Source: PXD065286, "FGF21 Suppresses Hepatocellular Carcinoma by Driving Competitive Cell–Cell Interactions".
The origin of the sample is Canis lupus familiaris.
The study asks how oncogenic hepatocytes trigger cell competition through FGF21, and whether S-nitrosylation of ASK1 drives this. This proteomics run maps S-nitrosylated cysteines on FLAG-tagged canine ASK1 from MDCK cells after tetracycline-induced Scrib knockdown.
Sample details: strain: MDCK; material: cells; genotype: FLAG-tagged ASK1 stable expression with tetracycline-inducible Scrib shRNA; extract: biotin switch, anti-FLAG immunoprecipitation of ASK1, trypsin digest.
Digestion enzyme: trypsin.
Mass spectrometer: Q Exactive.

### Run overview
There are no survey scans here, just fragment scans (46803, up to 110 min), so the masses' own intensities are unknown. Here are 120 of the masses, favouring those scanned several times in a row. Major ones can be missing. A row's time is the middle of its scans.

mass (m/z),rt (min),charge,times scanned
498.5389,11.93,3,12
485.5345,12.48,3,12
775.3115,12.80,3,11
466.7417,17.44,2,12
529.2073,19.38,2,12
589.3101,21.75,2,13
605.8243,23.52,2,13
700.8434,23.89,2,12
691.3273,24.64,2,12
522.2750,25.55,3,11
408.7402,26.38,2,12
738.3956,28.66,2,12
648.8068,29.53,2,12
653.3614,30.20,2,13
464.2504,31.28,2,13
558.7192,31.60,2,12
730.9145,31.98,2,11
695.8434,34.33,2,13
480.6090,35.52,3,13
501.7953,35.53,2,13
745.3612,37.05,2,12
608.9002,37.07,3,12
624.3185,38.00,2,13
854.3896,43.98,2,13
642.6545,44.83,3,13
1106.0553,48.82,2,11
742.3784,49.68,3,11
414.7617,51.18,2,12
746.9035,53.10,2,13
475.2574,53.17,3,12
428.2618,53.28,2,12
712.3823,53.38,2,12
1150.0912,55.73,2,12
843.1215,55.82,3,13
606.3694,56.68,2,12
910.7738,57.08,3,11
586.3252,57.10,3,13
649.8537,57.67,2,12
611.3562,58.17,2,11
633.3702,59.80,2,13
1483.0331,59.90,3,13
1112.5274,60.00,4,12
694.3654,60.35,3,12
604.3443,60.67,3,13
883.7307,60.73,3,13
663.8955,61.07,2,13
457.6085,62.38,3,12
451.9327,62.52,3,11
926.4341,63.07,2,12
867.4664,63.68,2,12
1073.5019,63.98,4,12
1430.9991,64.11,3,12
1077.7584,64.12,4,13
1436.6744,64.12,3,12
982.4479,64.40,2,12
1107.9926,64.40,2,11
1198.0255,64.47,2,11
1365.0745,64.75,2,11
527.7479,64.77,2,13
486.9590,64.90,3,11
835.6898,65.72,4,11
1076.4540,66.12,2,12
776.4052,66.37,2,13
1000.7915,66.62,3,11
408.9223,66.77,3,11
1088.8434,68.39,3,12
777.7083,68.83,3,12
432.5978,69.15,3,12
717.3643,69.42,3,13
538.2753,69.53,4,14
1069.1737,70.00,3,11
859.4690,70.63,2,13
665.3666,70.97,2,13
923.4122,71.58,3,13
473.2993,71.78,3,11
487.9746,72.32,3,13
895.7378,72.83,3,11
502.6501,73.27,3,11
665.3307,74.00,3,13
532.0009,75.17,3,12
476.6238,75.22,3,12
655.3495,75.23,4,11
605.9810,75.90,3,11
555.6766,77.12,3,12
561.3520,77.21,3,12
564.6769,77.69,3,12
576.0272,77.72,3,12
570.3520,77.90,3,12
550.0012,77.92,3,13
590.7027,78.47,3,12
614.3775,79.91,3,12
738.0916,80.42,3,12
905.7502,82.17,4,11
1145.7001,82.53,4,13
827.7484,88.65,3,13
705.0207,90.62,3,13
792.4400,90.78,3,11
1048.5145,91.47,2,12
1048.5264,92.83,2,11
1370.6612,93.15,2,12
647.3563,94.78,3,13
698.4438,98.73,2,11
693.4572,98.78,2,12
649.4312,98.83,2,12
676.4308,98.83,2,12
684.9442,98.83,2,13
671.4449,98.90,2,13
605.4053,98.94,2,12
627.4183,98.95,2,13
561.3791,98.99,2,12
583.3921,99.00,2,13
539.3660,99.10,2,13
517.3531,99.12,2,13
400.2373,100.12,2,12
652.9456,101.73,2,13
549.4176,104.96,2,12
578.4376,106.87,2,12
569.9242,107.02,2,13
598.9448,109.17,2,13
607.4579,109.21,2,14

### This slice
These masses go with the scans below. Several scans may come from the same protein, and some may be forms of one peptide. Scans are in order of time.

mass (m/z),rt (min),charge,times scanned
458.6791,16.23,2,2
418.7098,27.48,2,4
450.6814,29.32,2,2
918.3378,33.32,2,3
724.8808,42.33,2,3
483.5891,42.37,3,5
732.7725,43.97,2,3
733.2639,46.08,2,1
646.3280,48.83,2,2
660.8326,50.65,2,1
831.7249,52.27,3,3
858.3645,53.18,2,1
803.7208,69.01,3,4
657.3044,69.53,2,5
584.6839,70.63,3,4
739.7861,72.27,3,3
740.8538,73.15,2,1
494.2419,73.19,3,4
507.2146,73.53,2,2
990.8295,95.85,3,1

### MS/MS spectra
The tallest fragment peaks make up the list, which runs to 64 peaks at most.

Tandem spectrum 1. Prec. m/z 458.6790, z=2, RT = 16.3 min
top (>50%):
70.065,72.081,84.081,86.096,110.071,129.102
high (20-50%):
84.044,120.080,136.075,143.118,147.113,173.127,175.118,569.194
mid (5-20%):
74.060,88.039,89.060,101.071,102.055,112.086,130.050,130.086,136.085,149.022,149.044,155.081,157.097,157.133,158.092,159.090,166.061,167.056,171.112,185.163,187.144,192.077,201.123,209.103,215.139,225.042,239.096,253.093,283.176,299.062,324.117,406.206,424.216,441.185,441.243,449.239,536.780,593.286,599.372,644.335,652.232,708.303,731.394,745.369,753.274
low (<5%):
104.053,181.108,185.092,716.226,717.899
Putative peptide: VTM[+15.9949]NMC[+45.9877]R
Conf.: 90%
Fragment matches:
72.081,Imm-V
74.060,Imm-T
104.053,Imm-M
112.086,Imm-R-NH3
158.092,y(1)-NH3
173.127,a(2)
175.118,y(1)
201.123,b(2)
324.117,y(2)
569.194,y(4)
652.232,y(5)-CH4SO
716.226,y(5)

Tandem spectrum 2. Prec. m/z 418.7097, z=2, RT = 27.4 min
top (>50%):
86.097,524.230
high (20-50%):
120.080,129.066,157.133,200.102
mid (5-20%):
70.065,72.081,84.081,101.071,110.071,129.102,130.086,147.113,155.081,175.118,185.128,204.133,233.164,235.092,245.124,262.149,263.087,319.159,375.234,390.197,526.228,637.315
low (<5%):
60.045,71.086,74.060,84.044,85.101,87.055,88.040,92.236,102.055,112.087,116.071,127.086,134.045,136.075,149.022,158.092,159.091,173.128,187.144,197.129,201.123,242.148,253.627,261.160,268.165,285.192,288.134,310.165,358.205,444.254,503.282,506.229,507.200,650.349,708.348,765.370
Putative peptide: AGALC[+45.9877]LSR
Conf.: 90%
Fragment matches:
60.045,Imm-S
86.097,Imm-L/I
101.071,a(2)
112.087,Imm-R-NH3
129.066,b(2)
157.133,int AL-CO
158.092,y(1)-NH3
173.128,int LS-CO
175.118,y(1)
185.128,int AL
200.102,b(3)
201.123,int LS
235.092,int LC[+45.9877]-CO
242.148,int GAL
245.124,y(2)-NH3
262.149,y(2)
263.087,int LC[+45.9877]
319.159,y(5)²⁺
358.205,y(3)-NH3
375.234,y(3)
507.200,y(4)-NH3
524.230,y(4)
637.315,y(5)
708.348,y(6)
765.370,y(7)

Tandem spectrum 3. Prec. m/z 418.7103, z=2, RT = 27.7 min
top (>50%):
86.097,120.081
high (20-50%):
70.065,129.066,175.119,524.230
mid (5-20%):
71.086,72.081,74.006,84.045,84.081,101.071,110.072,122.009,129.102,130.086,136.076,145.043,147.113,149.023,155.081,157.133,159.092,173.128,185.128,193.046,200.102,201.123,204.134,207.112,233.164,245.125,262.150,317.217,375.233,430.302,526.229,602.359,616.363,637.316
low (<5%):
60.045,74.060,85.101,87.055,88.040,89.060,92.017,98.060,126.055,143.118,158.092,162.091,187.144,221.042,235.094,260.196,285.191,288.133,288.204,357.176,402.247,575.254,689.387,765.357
Same precursor as scan 2 and at about the same time. Recurring here: scan 2's b(2), b(3), y(1), y(2), y(3), y(4) and y(5).
Putative peptide: AGALC[+45.9877]LSR
Conf.: 90%
Fragment matches:
60.045,Imm-S
86.097,Imm-L/I
101.071,a(2)
129.066,b(2)
158.092,y(1)-NH3
175.119,y(1)
200.102,b(3)
245.125,y(2)-NH3
262.150,y(2)
375.233,y(3)
524.230,y(4)
637.316,y(5)

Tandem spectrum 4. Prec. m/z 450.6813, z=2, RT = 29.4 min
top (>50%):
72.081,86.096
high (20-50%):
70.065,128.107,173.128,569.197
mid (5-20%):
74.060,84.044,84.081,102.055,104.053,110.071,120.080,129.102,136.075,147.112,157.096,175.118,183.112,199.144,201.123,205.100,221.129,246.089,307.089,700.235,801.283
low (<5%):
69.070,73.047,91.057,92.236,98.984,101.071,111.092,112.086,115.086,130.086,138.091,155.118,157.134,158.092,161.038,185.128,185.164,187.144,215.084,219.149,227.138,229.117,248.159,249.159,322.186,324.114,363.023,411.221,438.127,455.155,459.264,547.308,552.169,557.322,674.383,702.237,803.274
Compared with scan 1, the neutral mass is about 16.00 Da lighter. Shared peaks include that scan's b(2), y(1), y(2) and y(4). Shifted by that mass: scan 1's y(5) to 700.235.
Putative peptide: VTMNMC[+45.9877]R
Conf.: 90%
Fragment matches:
72.081,Imm-V
74.060,Imm-T
104.053,Imm-M
112.086,Imm-R-NH3
158.092,y(1)-NH3
173.128,a(2)
175.118,y(1)
183.112,b(2)-H2O
201.123,b(2)
246.089,int MN
307.089,y(2)-NH3
324.114,y(2)
438.127,y(3)-NH3
455.155,y(3)
552.169,y(4)-NH3
569.197,y(4)
700.235,y(5)
801.283,y(6)

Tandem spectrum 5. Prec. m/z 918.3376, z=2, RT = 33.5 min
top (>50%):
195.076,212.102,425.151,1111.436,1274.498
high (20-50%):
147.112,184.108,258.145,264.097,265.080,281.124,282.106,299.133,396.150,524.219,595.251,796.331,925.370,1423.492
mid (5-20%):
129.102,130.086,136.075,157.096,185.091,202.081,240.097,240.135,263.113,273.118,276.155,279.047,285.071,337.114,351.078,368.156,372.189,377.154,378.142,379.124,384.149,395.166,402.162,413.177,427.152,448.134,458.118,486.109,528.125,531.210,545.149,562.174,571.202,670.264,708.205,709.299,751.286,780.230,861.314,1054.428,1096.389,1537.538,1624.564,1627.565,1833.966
Putative peptide: NPSNC[+45.9877]YGEESNAVC[+45.9877]EK
Conf.: 90%
Fragment matches:
129.102,y(1)-H2O
130.086,y(1)-NH3
136.075,Imm-Y
147.112,y(1)
157.096,int PS-CO
184.108,a(2)
185.091,int PS
195.076,b(2)-NH3
202.081,int SN
212.102,b(2)
258.145,y(2)-H2O
273.118,int SNA
276.155,y(2)
279.047,int C[+45.9877]E
281.124,b(3)-H2O
282.106,b(3)-NH3
299.133,b(3)
351.078,int SNC[+45.9877]
372.189,int SNAV
395.166,b(4)-H2O
396.150,b(4)-NH3
402.162,int ESNA
413.177,b(4)
425.151,y(3)
448.134,int PSNC[+45.9877]
524.219,y(4)
545.149,b(5)-NH3
562.174,b(5)
595.251,y(5)
708.205,b(6)-NH3
709.299,y(6)
796.331,y(7)
861.314,y(15)²⁺
925.370,y(8)
1111.436,y(10)
1274.498,y(11)
1423.492,y(12)
1537.538,y(13)
1624.564,y(14)

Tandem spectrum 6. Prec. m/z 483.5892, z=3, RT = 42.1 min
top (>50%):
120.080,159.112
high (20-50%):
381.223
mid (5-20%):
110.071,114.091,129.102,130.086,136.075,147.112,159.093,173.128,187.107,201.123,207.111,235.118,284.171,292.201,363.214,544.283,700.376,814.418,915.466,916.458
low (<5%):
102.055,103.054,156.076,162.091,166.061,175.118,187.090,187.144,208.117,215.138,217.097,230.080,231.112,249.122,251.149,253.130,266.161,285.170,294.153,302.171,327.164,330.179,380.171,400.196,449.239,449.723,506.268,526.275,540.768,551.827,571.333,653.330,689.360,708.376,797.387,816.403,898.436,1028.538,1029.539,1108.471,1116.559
Putative peptide: SVFSLTNGVYPHK
Conf.: 99%
Fragment matches:
110.071,Imm-H
120.080,Imm-F
129.102,y(1)-H2O
130.086,y(1)-NH3
136.075,Imm-Y
147.112,y(1)
159.112,a(2)
173.128,int SL-CO
187.107,b(2)
187.144,int LT-CO
201.123,int SL
215.138,int LT
235.118,int PH
266.161,y(2)-H2O
284.171,y(2)
302.171,int SLT
363.214,y(3)-H2O
381.223,y(3)
449.239,int FSLT
449.723,y(8)-NH3²⁺
506.268,y(9)-NH3²⁺
526.275,y(4)-H2O
544.283,y(4)
700.376,y(6)
797.387,y(7)-NH3
814.418,y(7)
898.436,y(8)-NH3
915.466,y(8)

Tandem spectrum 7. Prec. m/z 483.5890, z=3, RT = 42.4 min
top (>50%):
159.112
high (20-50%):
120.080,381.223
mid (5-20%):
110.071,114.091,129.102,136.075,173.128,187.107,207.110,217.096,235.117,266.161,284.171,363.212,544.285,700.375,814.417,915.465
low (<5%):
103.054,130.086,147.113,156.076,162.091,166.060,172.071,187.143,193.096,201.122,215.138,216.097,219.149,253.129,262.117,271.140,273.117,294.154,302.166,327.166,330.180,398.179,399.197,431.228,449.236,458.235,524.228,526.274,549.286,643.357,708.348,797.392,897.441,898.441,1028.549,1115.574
Same precursor as scan 6 and at about the same time. Recurring here: that scan's b(2), y(1), y(2), y(3), y(4), y(6), y(7) and y(8).
Putative peptide: SVFSLTNGVYPHK
Conf.: 99%
Fragment matches:
110.071,Imm-H
120.080,Imm-F
129.102,y(1)-H2O
130.086,y(1)-NH3
136.075,Imm-Y
147.113,y(1)
159.112,a(2)
172.071,int NG
173.128,int SL-CO
187.107,b(2)
187.143,int LT-CO
201.122,int SL
215.138,int LT
216.097,int TN
235.117,int PH
266.161,y(2)-H2O
271.140,int NGV
273.117,int TNG
284.171,y(2)
363.212,y(3)-H2O
381.223,y(3)
398.179,int YPH
399.197,y(7)-NH3²⁺
449.236,y(8)-H2O²⁺
458.235,y(8)²⁺
526.274,y(4)-H2O
544.285,y(4)
549.286,y(10)-H2O²⁺
643.357,y(5)
700.375,y(6)
797.392,y(7)-NH3
814.417,y(7)
898.441,y(8)-NH3
915.465,y(8)
1028.549,y(9)
1115.574,y(10)

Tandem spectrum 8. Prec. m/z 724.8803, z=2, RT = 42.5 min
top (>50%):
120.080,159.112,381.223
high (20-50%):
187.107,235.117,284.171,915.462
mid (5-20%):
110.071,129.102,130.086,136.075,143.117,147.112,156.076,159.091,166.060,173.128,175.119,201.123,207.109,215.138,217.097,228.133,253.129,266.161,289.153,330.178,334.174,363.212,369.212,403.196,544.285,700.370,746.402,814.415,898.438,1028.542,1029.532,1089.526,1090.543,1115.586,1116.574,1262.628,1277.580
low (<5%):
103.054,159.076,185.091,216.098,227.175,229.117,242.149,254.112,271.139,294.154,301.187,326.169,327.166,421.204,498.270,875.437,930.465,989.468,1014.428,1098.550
The same neutral mass as scan 6, at another charge and at about the same time. The peaks in common include scan 6's b(2), y(1), y(2), y(3), y(4), y(6), y(7) and y(8).
Putative peptide: SVFSLTNGVYPHK
Conf.: 99%
Fragment matches:
110.071,Imm-H
120.080,Imm-F
129.102,y(1)-H2O
130.086,y(1)-NH3
136.075,Imm-Y
147.112,y(1)
159.112,a(2)
173.128,int SL-CO
187.107,b(2)
201.123,int SL
215.138,int LT
216.098,int TN
235.117,int PH
266.161,y(2)-H2O
271.139,int NGV
284.171,y(2)
334.174,b(3)
363.212,y(3)-H2O
381.223,y(3)
403.196,b(4)-H2O
421.204,b(4)
544.285,y(4)
700.370,y(6)
814.415,y(7)
898.438,y(8)-NH3
915.462,y(8)
1028.542,y(9)
1098.550,y(10)-NH3
1115.586,y(10)
1262.628,y(11)

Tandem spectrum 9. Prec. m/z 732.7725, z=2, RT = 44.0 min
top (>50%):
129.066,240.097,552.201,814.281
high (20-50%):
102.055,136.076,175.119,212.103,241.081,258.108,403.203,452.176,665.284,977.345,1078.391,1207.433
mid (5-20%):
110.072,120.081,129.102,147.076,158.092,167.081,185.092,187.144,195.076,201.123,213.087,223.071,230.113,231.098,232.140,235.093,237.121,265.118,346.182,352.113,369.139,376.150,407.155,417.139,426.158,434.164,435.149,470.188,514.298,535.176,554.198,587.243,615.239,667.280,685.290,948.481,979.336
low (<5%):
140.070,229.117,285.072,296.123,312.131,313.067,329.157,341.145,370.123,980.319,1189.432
Putative peptide: EQETYC[+45.9877]IC[+45.9877]GNGR
Conf.: 90%
Fragment matches:
102.055,a(1)
136.076,Imm-Y
158.092,y(1)-NH3
175.119,y(1)
213.087,int ET-H2O
230.113,a(2)
231.098,int ET
232.140,y(2)
237.121,int TY-CO
240.097,b(2)-H2O
241.081,b(2)-NH3
258.108,b(2)
265.118,int TY
285.072,int YC[+45.9877]-CO
313.067,int YC[+45.9877]
329.157,y(3)-NH3
346.182,y(3)
369.139,b(3)-H2O
370.123,b(3)-NH3
403.203,y(4)
470.188,b(4)-H2O
535.176,y(5)-NH3
552.201,y(5)
665.284,y(6)
814.281,y(7)
977.345,y(8)
1078.391,y(9)
1189.432,y(10)-H2O
1207.433,y(10)

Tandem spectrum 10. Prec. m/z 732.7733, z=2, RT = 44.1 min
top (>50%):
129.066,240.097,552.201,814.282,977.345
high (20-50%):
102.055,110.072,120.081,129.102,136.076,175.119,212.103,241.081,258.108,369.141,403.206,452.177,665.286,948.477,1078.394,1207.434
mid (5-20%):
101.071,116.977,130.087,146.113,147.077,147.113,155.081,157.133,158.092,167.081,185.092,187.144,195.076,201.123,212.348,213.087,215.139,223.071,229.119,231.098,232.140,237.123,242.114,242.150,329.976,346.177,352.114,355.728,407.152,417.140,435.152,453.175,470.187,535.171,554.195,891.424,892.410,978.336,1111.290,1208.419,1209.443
Same precursor as scan 9 and at about the same time. Recurring here: scan 9's y(2), y(4), y(5), y(6), y(7), y(8), y(9) and y(10).
Putative peptide: EQETYC[+45.9877]IC[+45.9877]GNGR
Conf.: 90%
Fragment matches:
101.071,Imm-Q
102.055,a(1)
136.076,Imm-Y
158.092,y(1)-NH3
175.119,y(1)
213.087,int ET-H2O
231.098,int ET
232.140,y(2)
240.097,b(2)-H2O
241.081,b(2)-NH3
258.108,b(2)
369.141,b(3)-H2O
403.206,y(4)
470.187,b(4)-H2O
535.171,y(5)-NH3
552.201,y(5)
665.286,y(6)
814.282,y(7)
977.345,y(8)
1078.394,y(9)
1207.434,y(10)

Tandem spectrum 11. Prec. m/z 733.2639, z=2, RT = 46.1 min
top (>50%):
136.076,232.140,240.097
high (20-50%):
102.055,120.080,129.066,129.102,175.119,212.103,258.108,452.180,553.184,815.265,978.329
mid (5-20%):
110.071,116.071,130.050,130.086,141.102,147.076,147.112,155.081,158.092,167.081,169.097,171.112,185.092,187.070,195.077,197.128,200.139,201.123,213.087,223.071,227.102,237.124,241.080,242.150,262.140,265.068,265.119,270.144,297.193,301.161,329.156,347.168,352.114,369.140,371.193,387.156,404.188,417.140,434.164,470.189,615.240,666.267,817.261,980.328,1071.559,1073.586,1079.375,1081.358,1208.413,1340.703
Compared with scan 10, the neutral mass is about 0.98 Da heavier. The peaks in common include that scan's b(2), y(1) and y(2). Shifted by that mass: scan 10's y(4) to 404.188, y(5) to 553.184, y(6) to 666.267, y(7) to 815.265, y(8) to 978.329.
Putative peptide: EQETYC[+45.9877]IC[+45.9877]GN[+0.9840]GR
Conf.: 90%
Fragment matches:
102.055,a(1)
136.076,Imm-Y
158.092,y(1)-NH3
175.119,y(1)
232.140,y(2)
237.124,int TY-CO
240.097,b(2)-H2O
241.080,b(2)-NH3
258.108,b(2)
265.119,int TY
329.156,y(3)-H2O
347.168,y(3)
369.140,b(3)-H2O
404.188,y(4)
470.189,b(4)-H2O
553.184,y(5)
666.267,y(6)
815.265,y(7)
978.329,y(8)
1079.375,y(9)
1208.413,y(10)

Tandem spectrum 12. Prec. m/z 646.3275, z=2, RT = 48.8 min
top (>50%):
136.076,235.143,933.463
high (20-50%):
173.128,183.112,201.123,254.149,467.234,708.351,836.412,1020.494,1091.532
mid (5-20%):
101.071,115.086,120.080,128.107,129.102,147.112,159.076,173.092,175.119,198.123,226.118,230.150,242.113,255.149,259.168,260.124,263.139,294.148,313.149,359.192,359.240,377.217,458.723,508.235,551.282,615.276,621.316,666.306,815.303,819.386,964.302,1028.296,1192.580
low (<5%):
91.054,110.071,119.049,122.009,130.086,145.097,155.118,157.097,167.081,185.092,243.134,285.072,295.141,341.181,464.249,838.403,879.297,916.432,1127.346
Putative peptide: VTASPQSLC[+45.9877]ALR
Conf.: 90%
Fragment matches:
101.071,Imm-Q
145.097,int TA-CO
157.097,int SP-CO
159.076,int AS
167.081,int SP-H2O
173.092,int TA
173.128,a(2)
175.119,y(1)
183.112,b(2)-H2O
185.092,int SP
198.123,int PQ-CO
201.123,b(2)
226.118,int PQ
242.113,int TAS-H2O
254.149,b(3)-H2O
260.124,int TAS
295.141,int SPQ-H2O
313.149,int SPQ
341.181,b(4)-H2O
359.192,b(4)
359.240,y(3)
458.723,y(8)-NH3²⁺
467.234,y(8)²⁺
508.235,y(4)
621.316,y(5)
708.351,y(6)
819.386,y(7)-NH3
836.412,y(7)
916.432,y(8)-NH3
933.463,y(8)
1020.494,y(9)
1091.532,y(10)
1192.580,y(11)

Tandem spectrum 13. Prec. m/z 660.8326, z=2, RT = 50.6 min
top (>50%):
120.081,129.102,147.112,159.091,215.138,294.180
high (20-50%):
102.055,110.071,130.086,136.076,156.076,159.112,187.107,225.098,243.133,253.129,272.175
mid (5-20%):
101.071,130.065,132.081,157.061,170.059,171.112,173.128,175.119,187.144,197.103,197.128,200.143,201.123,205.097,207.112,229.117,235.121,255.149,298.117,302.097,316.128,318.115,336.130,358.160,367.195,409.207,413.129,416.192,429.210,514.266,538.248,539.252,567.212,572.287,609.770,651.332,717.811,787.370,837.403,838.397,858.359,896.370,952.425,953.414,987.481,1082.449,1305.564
Against scan 7, the neutral mass is about 128.09 Da lighter. The peaks in common include scan 7's b(2). Shifted by that mass: scan 7's y(2) to 156.076 (y(1) here), y(3) to 253.129 (y(2) here), y(4) to 416.192 (y(3) here), y(6) to 572.287 (y(5) here), y(8) to 787.370 (y(7) here).
Putative peptide: SVFSLTNGVYPH
Conf.: 85%
Competing matches: something else (15%)
Fragment matches:
110.071,Imm-H
120.081,Imm-F
136.076,Imm-Y
156.076,y(1)
159.112,a(2)
187.107,b(2)
253.129,y(2)
416.192,y(3)
572.287,y(5)
787.370,y(7)
987.481,y(9)

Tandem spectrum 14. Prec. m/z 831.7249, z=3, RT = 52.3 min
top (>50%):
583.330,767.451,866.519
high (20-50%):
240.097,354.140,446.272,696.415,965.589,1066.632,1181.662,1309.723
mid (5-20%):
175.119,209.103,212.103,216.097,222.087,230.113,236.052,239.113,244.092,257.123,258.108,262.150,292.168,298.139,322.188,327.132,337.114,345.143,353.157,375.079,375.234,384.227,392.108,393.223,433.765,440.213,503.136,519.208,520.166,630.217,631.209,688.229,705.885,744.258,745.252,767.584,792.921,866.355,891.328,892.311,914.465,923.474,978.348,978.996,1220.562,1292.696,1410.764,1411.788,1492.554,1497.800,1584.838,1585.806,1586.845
Putative peptide: QQNC[+45.9877]QGGFSSTQDTVVALHALSR
Conf.: 90%
Fragment matches:
175.119,y(1)
209.103,int HA
212.103,int TQ-H2O
216.097,int QD-CO
230.113,int TQ
239.113,b(2)-H2O
240.097,b(2)-NH3
244.092,int QD
257.123,b(2)
262.150,y(2)
292.168,y(5)²⁺
322.188,int ALH
353.157,b(3)-H2O
354.140,b(3)-NH3
375.234,y(3)
384.227,y(7)²⁺
392.108,int QNC[+45.9877]
393.223,int ALHA
433.765,y(8)²⁺
446.272,y(4)
503.136,b(4)-NH3
520.166,b(4)
583.330,y(5)
630.217,b(5)-H2O
696.415,y(6)
705.885,y(13)²⁺
744.258,b(7)-H2O
767.451,y(7)
792.921,y(15)²⁺
866.519,y(8)
891.328,b(8)-H2O
892.311,b(8)-NH3
914.465,y(18)-H2O²⁺
923.474,y(18)²⁺
965.589,y(9)
978.348,b(9)-H2O
978.996,y(19)-NH3²⁺
1066.632,y(10)
1181.662,y(11)
1292.696,y(12)-NH3
1309.723,y(12)
1410.764,y(13)
1497.800,y(14)
1584.838,y(15)

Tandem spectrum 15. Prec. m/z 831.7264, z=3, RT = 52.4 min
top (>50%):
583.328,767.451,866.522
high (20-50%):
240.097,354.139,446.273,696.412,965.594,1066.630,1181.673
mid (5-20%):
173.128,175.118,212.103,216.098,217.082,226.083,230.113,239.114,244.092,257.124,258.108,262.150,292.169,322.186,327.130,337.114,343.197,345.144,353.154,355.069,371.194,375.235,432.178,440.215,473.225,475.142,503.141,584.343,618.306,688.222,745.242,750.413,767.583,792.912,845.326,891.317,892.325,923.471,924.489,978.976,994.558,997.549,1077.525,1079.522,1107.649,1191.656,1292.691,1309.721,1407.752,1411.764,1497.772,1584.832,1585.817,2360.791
The same precursor as scan 14 and at about the same time. Shared peaks include that scan's y(8), y(9), y(10), y(11), y(12), y(15), y(15)²⁺ and y(18)²⁺.
Putative peptide: QQNC[+45.9877]QGGFSSTQDTVVALHALSR
Conf.: 90%
Fragment matches:
175.118,y(1)
212.103,int TQ-H2O
216.098,int QD-CO
217.082,int DT
230.113,int TQ
239.114,b(2)-H2O
240.097,b(2)-NH3
244.092,int QD
257.124,b(2)
262.150,y(2)
292.169,y(5)²⁺
322.186,int ALH
353.154,b(3)-H2O
354.139,b(3)-NH3
375.235,y(3)
446.273,y(4)
503.141,b(4)-NH3
583.328,y(5)
688.222,b(6)-NH3
696.412,y(6)
745.242,b(7)-NH3
750.413,y(7)-NH3
767.451,y(7)
792.912,y(15)²⁺
866.522,y(8)
891.317,b(8)-H2O
892.325,b(8)-H2O isotope
923.471,y(18)²⁺
965.594,y(9)
978.976,y(19)-NH3²⁺
1066.630,y(10)
1181.673,y(11)
1292.691,y(12)-NH3
1309.721,y(12)
1584.832,y(15)

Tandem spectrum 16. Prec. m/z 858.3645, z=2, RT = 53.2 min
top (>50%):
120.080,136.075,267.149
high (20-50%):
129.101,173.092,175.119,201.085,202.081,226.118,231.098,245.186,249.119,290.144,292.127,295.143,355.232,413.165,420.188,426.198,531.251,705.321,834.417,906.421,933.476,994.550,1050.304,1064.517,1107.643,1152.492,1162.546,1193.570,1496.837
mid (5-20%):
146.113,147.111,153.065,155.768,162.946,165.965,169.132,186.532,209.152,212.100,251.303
Putative peptide: no reliable match

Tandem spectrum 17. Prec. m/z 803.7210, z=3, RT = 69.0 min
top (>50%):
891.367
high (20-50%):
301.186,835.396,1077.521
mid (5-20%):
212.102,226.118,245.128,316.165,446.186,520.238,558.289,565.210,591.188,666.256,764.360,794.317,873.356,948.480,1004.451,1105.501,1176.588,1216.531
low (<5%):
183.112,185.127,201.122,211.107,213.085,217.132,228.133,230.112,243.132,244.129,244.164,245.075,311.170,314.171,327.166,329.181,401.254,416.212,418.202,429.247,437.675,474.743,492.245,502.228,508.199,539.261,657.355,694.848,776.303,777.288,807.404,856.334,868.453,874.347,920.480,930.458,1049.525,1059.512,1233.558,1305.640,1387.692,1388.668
Putative peptide: KDEFPFALEVQTLPQTC[+45.9877]DGPK
Conf.: 90%
Fragment matches:
185.127,int AL
212.102,int QT-H2O
217.132,int FP-CO
226.118,b(2)-H2O
228.133,int VQ
230.112,int QT
243.132,int LE
244.129,b(2)
244.164,y(2)
245.075,int DE
245.128,int FP
301.186,y(3)
311.170,int VQT-H2O
314.171,int ALE
316.165,int PFA
327.166,int PQT
329.181,int VQT
416.212,y(4)
418.202,b(7)²⁺
429.247,int PFAL
437.675,y(8)-NH3²⁺
446.186,y(8)²⁺
474.743,b(8)²⁺
492.245,a(4)
502.228,b(4)-H2O
520.238,b(4)
539.261,b(9)²⁺
558.289,int PFALE
565.210,y(5)
591.188,int PQTC[+45.9877]D
657.355,int PFALEV
666.256,y(6)
764.360,b(6)
776.303,y(7)-H2O
777.288,y(7)-NH3
794.317,y(7)
807.404,a(7)
835.396,b(7)
873.356,y(8)-H2O
874.347,y(8)-NH3
891.367,y(8)
920.480,a(8)
948.480,b(8)
1004.451,y(9)
1049.525,a(9)
1059.512,b(9)-H2O
1077.521,b(9)
1105.501,y(10)
1176.588,b(10)
1216.531,y(11)-NH3
1233.558,y(11)
1387.692,b(12)-H2O
1388.668,b(12)-NH3

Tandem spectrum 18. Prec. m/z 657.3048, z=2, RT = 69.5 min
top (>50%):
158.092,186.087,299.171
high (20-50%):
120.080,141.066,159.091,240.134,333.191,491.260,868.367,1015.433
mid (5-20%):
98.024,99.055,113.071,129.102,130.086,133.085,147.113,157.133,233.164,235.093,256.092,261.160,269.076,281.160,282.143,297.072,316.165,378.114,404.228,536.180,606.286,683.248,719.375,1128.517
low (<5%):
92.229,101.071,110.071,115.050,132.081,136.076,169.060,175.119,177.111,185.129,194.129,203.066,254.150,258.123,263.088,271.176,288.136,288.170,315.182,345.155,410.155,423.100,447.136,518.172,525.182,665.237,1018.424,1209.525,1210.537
Putative peptide: NALFC[+45.9877]LDSAWK
Conf.: 90%
Fragment matches:
120.080,Imm-F
129.102,y(1)-H2O
130.086,y(1)-NH3
147.113,y(1)
157.133,int AL-CO
158.092,a(2)
159.091,Imm-W
169.060,b(2)-NH3
185.129,int AL
186.087,b(2)
203.066,int DS
233.164,int LF-CO
235.093,int C[+45.9877]L-CO
258.123,int AW
261.160,int LF
263.088,int C[+45.9877]L
269.076,int FC[+45.9877]-CO
271.176,a(3)
281.160,b(3)-H2O
282.143,b(3)-NH3
297.072,int FC[+45.9877]
299.171,b(3)
315.182,y(2)-H2O
316.165,y(2)-NH3
333.191,y(2)
345.155,int SAW
378.114,int C[+45.9877]LD
404.228,y(3)
410.155,int LFC[+45.9877]
491.260,y(4)
525.182,int FC[+45.9877]LD
606.286,y(5)
719.375,y(6)
868.367,y(7)
1015.433,y(8)
1128.517,y(9)

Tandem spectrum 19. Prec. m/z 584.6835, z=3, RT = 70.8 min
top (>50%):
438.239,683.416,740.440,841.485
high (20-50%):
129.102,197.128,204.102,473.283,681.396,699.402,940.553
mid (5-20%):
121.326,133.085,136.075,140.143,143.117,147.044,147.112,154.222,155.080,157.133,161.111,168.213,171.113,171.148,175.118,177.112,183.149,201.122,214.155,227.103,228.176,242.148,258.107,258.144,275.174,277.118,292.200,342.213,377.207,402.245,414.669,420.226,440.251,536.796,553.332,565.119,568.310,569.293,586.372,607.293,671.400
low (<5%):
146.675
Putative peptide: QLSSGLLLVTGPLALNR
Conf.: 99%
Fragment matches:
143.117,int GL-CO
155.080,int GP
171.113,int GL
175.118,y(1)
201.122,int LS
214.155,a(2)
242.148,b(2)
258.144,int SGL
342.213,y(6)²⁺
402.245,y(3)
473.283,y(4)
568.310,b(6)-H2O
569.293,b(6)-NH3
681.396,b(7)-H2O
683.416,y(6)
699.402,b(7)
740.440,y(7)
841.485,y(8)
940.553,y(9)

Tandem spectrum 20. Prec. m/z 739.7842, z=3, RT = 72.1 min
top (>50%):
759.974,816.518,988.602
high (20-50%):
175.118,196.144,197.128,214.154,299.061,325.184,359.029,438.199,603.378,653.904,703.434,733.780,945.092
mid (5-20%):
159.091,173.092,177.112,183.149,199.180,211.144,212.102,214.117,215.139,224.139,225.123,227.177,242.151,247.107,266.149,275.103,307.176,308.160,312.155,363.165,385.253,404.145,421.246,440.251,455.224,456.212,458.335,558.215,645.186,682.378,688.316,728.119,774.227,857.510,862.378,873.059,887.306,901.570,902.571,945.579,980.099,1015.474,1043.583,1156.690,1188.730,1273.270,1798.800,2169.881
Putative peptide: QLSSGLLLVTGPLALNRVPLR
Conf.: 99%
Fragment matches:
175.118,y(1)
183.149,int PL-CO
197.128,int VP
199.180,int LL-CO
211.144,int PL
214.154,a(2)
224.139,b(2)-H2O
225.123,b(2)-NH3
227.177,int LL
242.151,b(2)
312.155,b(3)-NH3
385.253,y(3)
455.224,b(5)-H2O
456.212,b(5)-NH3
603.378,y(11)²⁺
653.904,y(12)²⁺
682.378,b(7)-NH3
703.434,y(13)²⁺
733.780,precursor-H2O³⁺
759.974,y(14)²⁺
816.518,y(15)²⁺
873.059,y(16)²⁺
901.570,y(17)²⁺
945.092,y(18)²⁺
980.099,y(19)-NH3²⁺
988.602,y(19)²⁺
1188.730,y(11)-NH3

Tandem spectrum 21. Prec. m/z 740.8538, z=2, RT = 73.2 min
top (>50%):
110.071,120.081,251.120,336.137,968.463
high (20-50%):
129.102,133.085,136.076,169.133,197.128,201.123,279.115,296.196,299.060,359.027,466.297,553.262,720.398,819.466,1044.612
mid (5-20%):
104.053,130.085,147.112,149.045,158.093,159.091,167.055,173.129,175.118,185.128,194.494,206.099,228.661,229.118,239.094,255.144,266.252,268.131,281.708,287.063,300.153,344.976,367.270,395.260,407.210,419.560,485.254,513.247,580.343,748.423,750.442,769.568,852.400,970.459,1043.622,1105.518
Putative peptide: DLFHC[+45.9877]VSFTLPR
Conf.: 90%
Fragment matches:
110.071,Imm-H
120.081,Imm-F
158.093,y(1)-NH3
175.118,y(1)
201.123,a(2)
229.118,b(2)
255.144,y(2)-NH3
513.247,b(4)
553.262,y(9)²⁺
720.398,y(6)
819.466,y(7)
968.463,y(8)
1105.518,y(9)

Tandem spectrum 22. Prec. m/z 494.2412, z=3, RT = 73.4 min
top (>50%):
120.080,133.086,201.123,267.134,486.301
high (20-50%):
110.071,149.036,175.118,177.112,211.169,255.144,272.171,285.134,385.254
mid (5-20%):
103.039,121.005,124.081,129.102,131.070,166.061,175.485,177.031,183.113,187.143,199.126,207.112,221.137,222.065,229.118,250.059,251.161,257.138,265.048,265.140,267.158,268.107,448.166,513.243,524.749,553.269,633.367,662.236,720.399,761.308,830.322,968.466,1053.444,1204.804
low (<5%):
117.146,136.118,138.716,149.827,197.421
The same neutral mass as scan 21, at another charge and at about the same time. The peaks in common include that scan's b(2), b(4), y(1), y(6), y(8) and y(9)²⁺.
Putative peptide: DLFHC[+45.9877]VSFTLPR
Conf.: 90%
Fragment matches:
110.071,Imm-H
120.080,Imm-F
175.118,y(1)
201.123,a(2)
229.118,b(2)
255.144,y(2)-NH3
257.138,int FH-CO
272.171,y(2)
285.134,int FH
385.254,y(3)
486.301,y(4)
513.243,b(4)
553.269,y(9)²⁺
633.367,y(5)
662.236,b(5)
720.399,y(6)
761.308,b(6)
830.322,b(7)-H2O
968.466,y(8)

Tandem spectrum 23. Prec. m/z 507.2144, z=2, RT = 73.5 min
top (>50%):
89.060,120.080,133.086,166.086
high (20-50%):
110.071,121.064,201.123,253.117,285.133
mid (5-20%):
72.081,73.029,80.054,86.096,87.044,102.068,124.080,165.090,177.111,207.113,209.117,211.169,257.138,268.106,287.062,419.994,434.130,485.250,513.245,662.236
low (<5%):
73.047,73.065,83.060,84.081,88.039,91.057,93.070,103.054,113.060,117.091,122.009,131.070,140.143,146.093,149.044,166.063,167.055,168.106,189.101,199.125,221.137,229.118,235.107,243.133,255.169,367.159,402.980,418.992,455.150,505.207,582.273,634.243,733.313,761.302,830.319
Compared with scan 21, the neutral mass is about 467.28 Da lighter. Shared peaks include scan 21's b(2) and b(4). Moved by the same mass: scan 21's y(6) to 253.117 (y(2) here).
Putative peptide: DLFHC[+45.9877]VSF
Conf.: 65%
Competing matches: something else (35%)
Fragment matches:
72.081,Imm-V
86.096,Imm-L/I
88.039,a(1)
110.071,Imm-H
120.080,Imm-F
166.086,y(1)
201.123,a(2)
229.118,b(2)
235.107,y(2)-H2O
253.117,y(2)
257.138,int FH-CO
285.133,int FH
287.062,int HC[+45.9877]
434.130,int FHC[+45.9877]
485.250,a(4)
513.245,b(4)
634.243,a(5)
662.236,b(5)
733.313,a(6)
761.302,b(6)
830.319,b(7)-H2O

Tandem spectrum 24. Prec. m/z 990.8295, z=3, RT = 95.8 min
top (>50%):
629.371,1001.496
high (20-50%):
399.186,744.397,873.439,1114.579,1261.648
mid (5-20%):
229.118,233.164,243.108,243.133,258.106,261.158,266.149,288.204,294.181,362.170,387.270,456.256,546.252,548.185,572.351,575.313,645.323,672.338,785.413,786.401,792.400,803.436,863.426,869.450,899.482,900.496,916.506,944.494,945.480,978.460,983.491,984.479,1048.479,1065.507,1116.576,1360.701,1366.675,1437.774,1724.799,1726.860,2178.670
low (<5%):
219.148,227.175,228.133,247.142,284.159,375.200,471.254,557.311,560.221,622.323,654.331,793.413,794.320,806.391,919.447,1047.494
Putative peptide: EVIFNSLLC[+45.9877]PSVDFVFLGAEDGGQVLR
Conf.: 90%
Fragment matches:
219.148,int FV-CO
227.175,int LL
228.133,int QV
229.118,b(2)
233.164,int IF-CO
243.108,int GGQ
247.142,int FV
258.106,int GAE
261.158,int IF
266.149,int PSV-H2O
284.159,int PSV
288.204,y(2)
362.170,int VDF
375.200,int IFN
387.270,y(3)
399.186,int PSVD
471.254,b(4)-H2O
546.252,int PSVDF
572.351,y(5)
622.323,y(12)-H2O²⁺
629.371,y(6)
645.323,int PSVDFV
672.338,b(6)-H2O
744.397,y(7)
785.413,b(7)-H2O
786.401,b(7)-NH3
803.436,b(7)
873.439,y(8)
899.482,b(8)-NH3
916.506,b(8)
983.491,y(10)-H2O
984.479,y(10)-NH3
1001.496,y(10)
1047.494,b(9)-H2O
1048.479,b(9)-NH3
1065.507,b(9)
1114.579,y(11)
1261.648,y(12)

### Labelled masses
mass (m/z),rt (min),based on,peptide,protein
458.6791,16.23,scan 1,VTM[+15.9949]NMC[+45.9877]R,"A2M of Bos taurus, a contaminant"
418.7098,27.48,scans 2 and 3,AGALC[+45.9877]LSR,"A2M of Bos taurus, a contaminant"
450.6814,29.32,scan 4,VTMNMC[+45.9877]R,"A2M of Bos taurus, a contaminant"
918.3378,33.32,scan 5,NPSNC[+45.9877]YGEESNAVC[+45.9877]EK,"A2M of Bos taurus, a contaminant"
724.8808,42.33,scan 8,SVFSLTNGVYPHK,60S ribosomal protein L6 (A0A8C0PVB3)
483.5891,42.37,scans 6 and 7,SVFSLTNGVYPHK,60S ribosomal protein L6 (A0A8C0PVB3)
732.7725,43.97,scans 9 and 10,EQETYC[+45.9877]IC[+45.9877]GNGR,"A2M of Bos taurus, a contaminant"
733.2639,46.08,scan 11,EQETYC[+45.9877]IC[+45.9877]GN[+0.9840]GR,"A2M of Bos taurus, a contaminant"
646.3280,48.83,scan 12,VTASPQSLC[+45.9877]ALR,"A2M of Bos taurus, a contaminant"
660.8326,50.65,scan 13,SVFSLTNGVYPH,60S ribosomal protein L6 (A0A8C0PVB3)
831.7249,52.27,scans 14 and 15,QQNC[+45.9877]QGGFSSTQDTVVALHALSR,"A2M of Bos taurus, a contaminant"
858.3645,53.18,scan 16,unassigned,-
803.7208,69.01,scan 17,KDEFPFALEVQTLPQTC[+45.9877]DGPK,"A2M of Bos taurus, a contaminant"
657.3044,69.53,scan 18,NALFC[+45.9877]LDSAWK,"A2M of Bos taurus, a contaminant"
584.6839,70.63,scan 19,QLSSGLLLVTGPLALNR,60S ribosomal protein L6 (A0A8C0PVB3)
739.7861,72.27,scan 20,QLSSGLLLVTGPLALNRVPLR,60S ribosomal protein L6 (A0A8C0PVB3)
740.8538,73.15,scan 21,DLFHC[+45.9877]VSFTLPR,"A2M of Bos taurus, a contaminant"
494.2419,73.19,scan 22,DLFHC[+45.9877]VSFTLPR,"A2M of Bos taurus, a contaminant"
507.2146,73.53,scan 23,DLFHC[+45.9877]VSF (uncertain),"A2M of Bos taurus, a contaminant, if the peptide is right"
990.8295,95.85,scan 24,EVIFNSLLC[+45.9877]PSVDFVFLGAEDGGQVLR,"A2M of Bos taurus, a contaminant"

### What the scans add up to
- Scans 1, 2, 3, 4, 5, 9, 10, 11, 12, 14, 15, 17, 18, 21, 22 and 24: 10 peptides of Alpha-2-macroglobulin (A2M, Q7SIH1, Bos taurus), a common contaminant. These scans cover residues 82-93, 264-270, 274-289, 587-598, 769-776, 843-854, 914-940, 1160-1170, 1278-1300 and 1373-1393 of its 1510 residues. Scan 23 may belong here too.
- Scans 6, 7, 8, 13, 19 and 20: 4 peptides of 60S ribosomal protein L6 (LOC100856299, A0A8C0PVB3). These scans cover residues 167-187 and 273-285 of its 316 residues.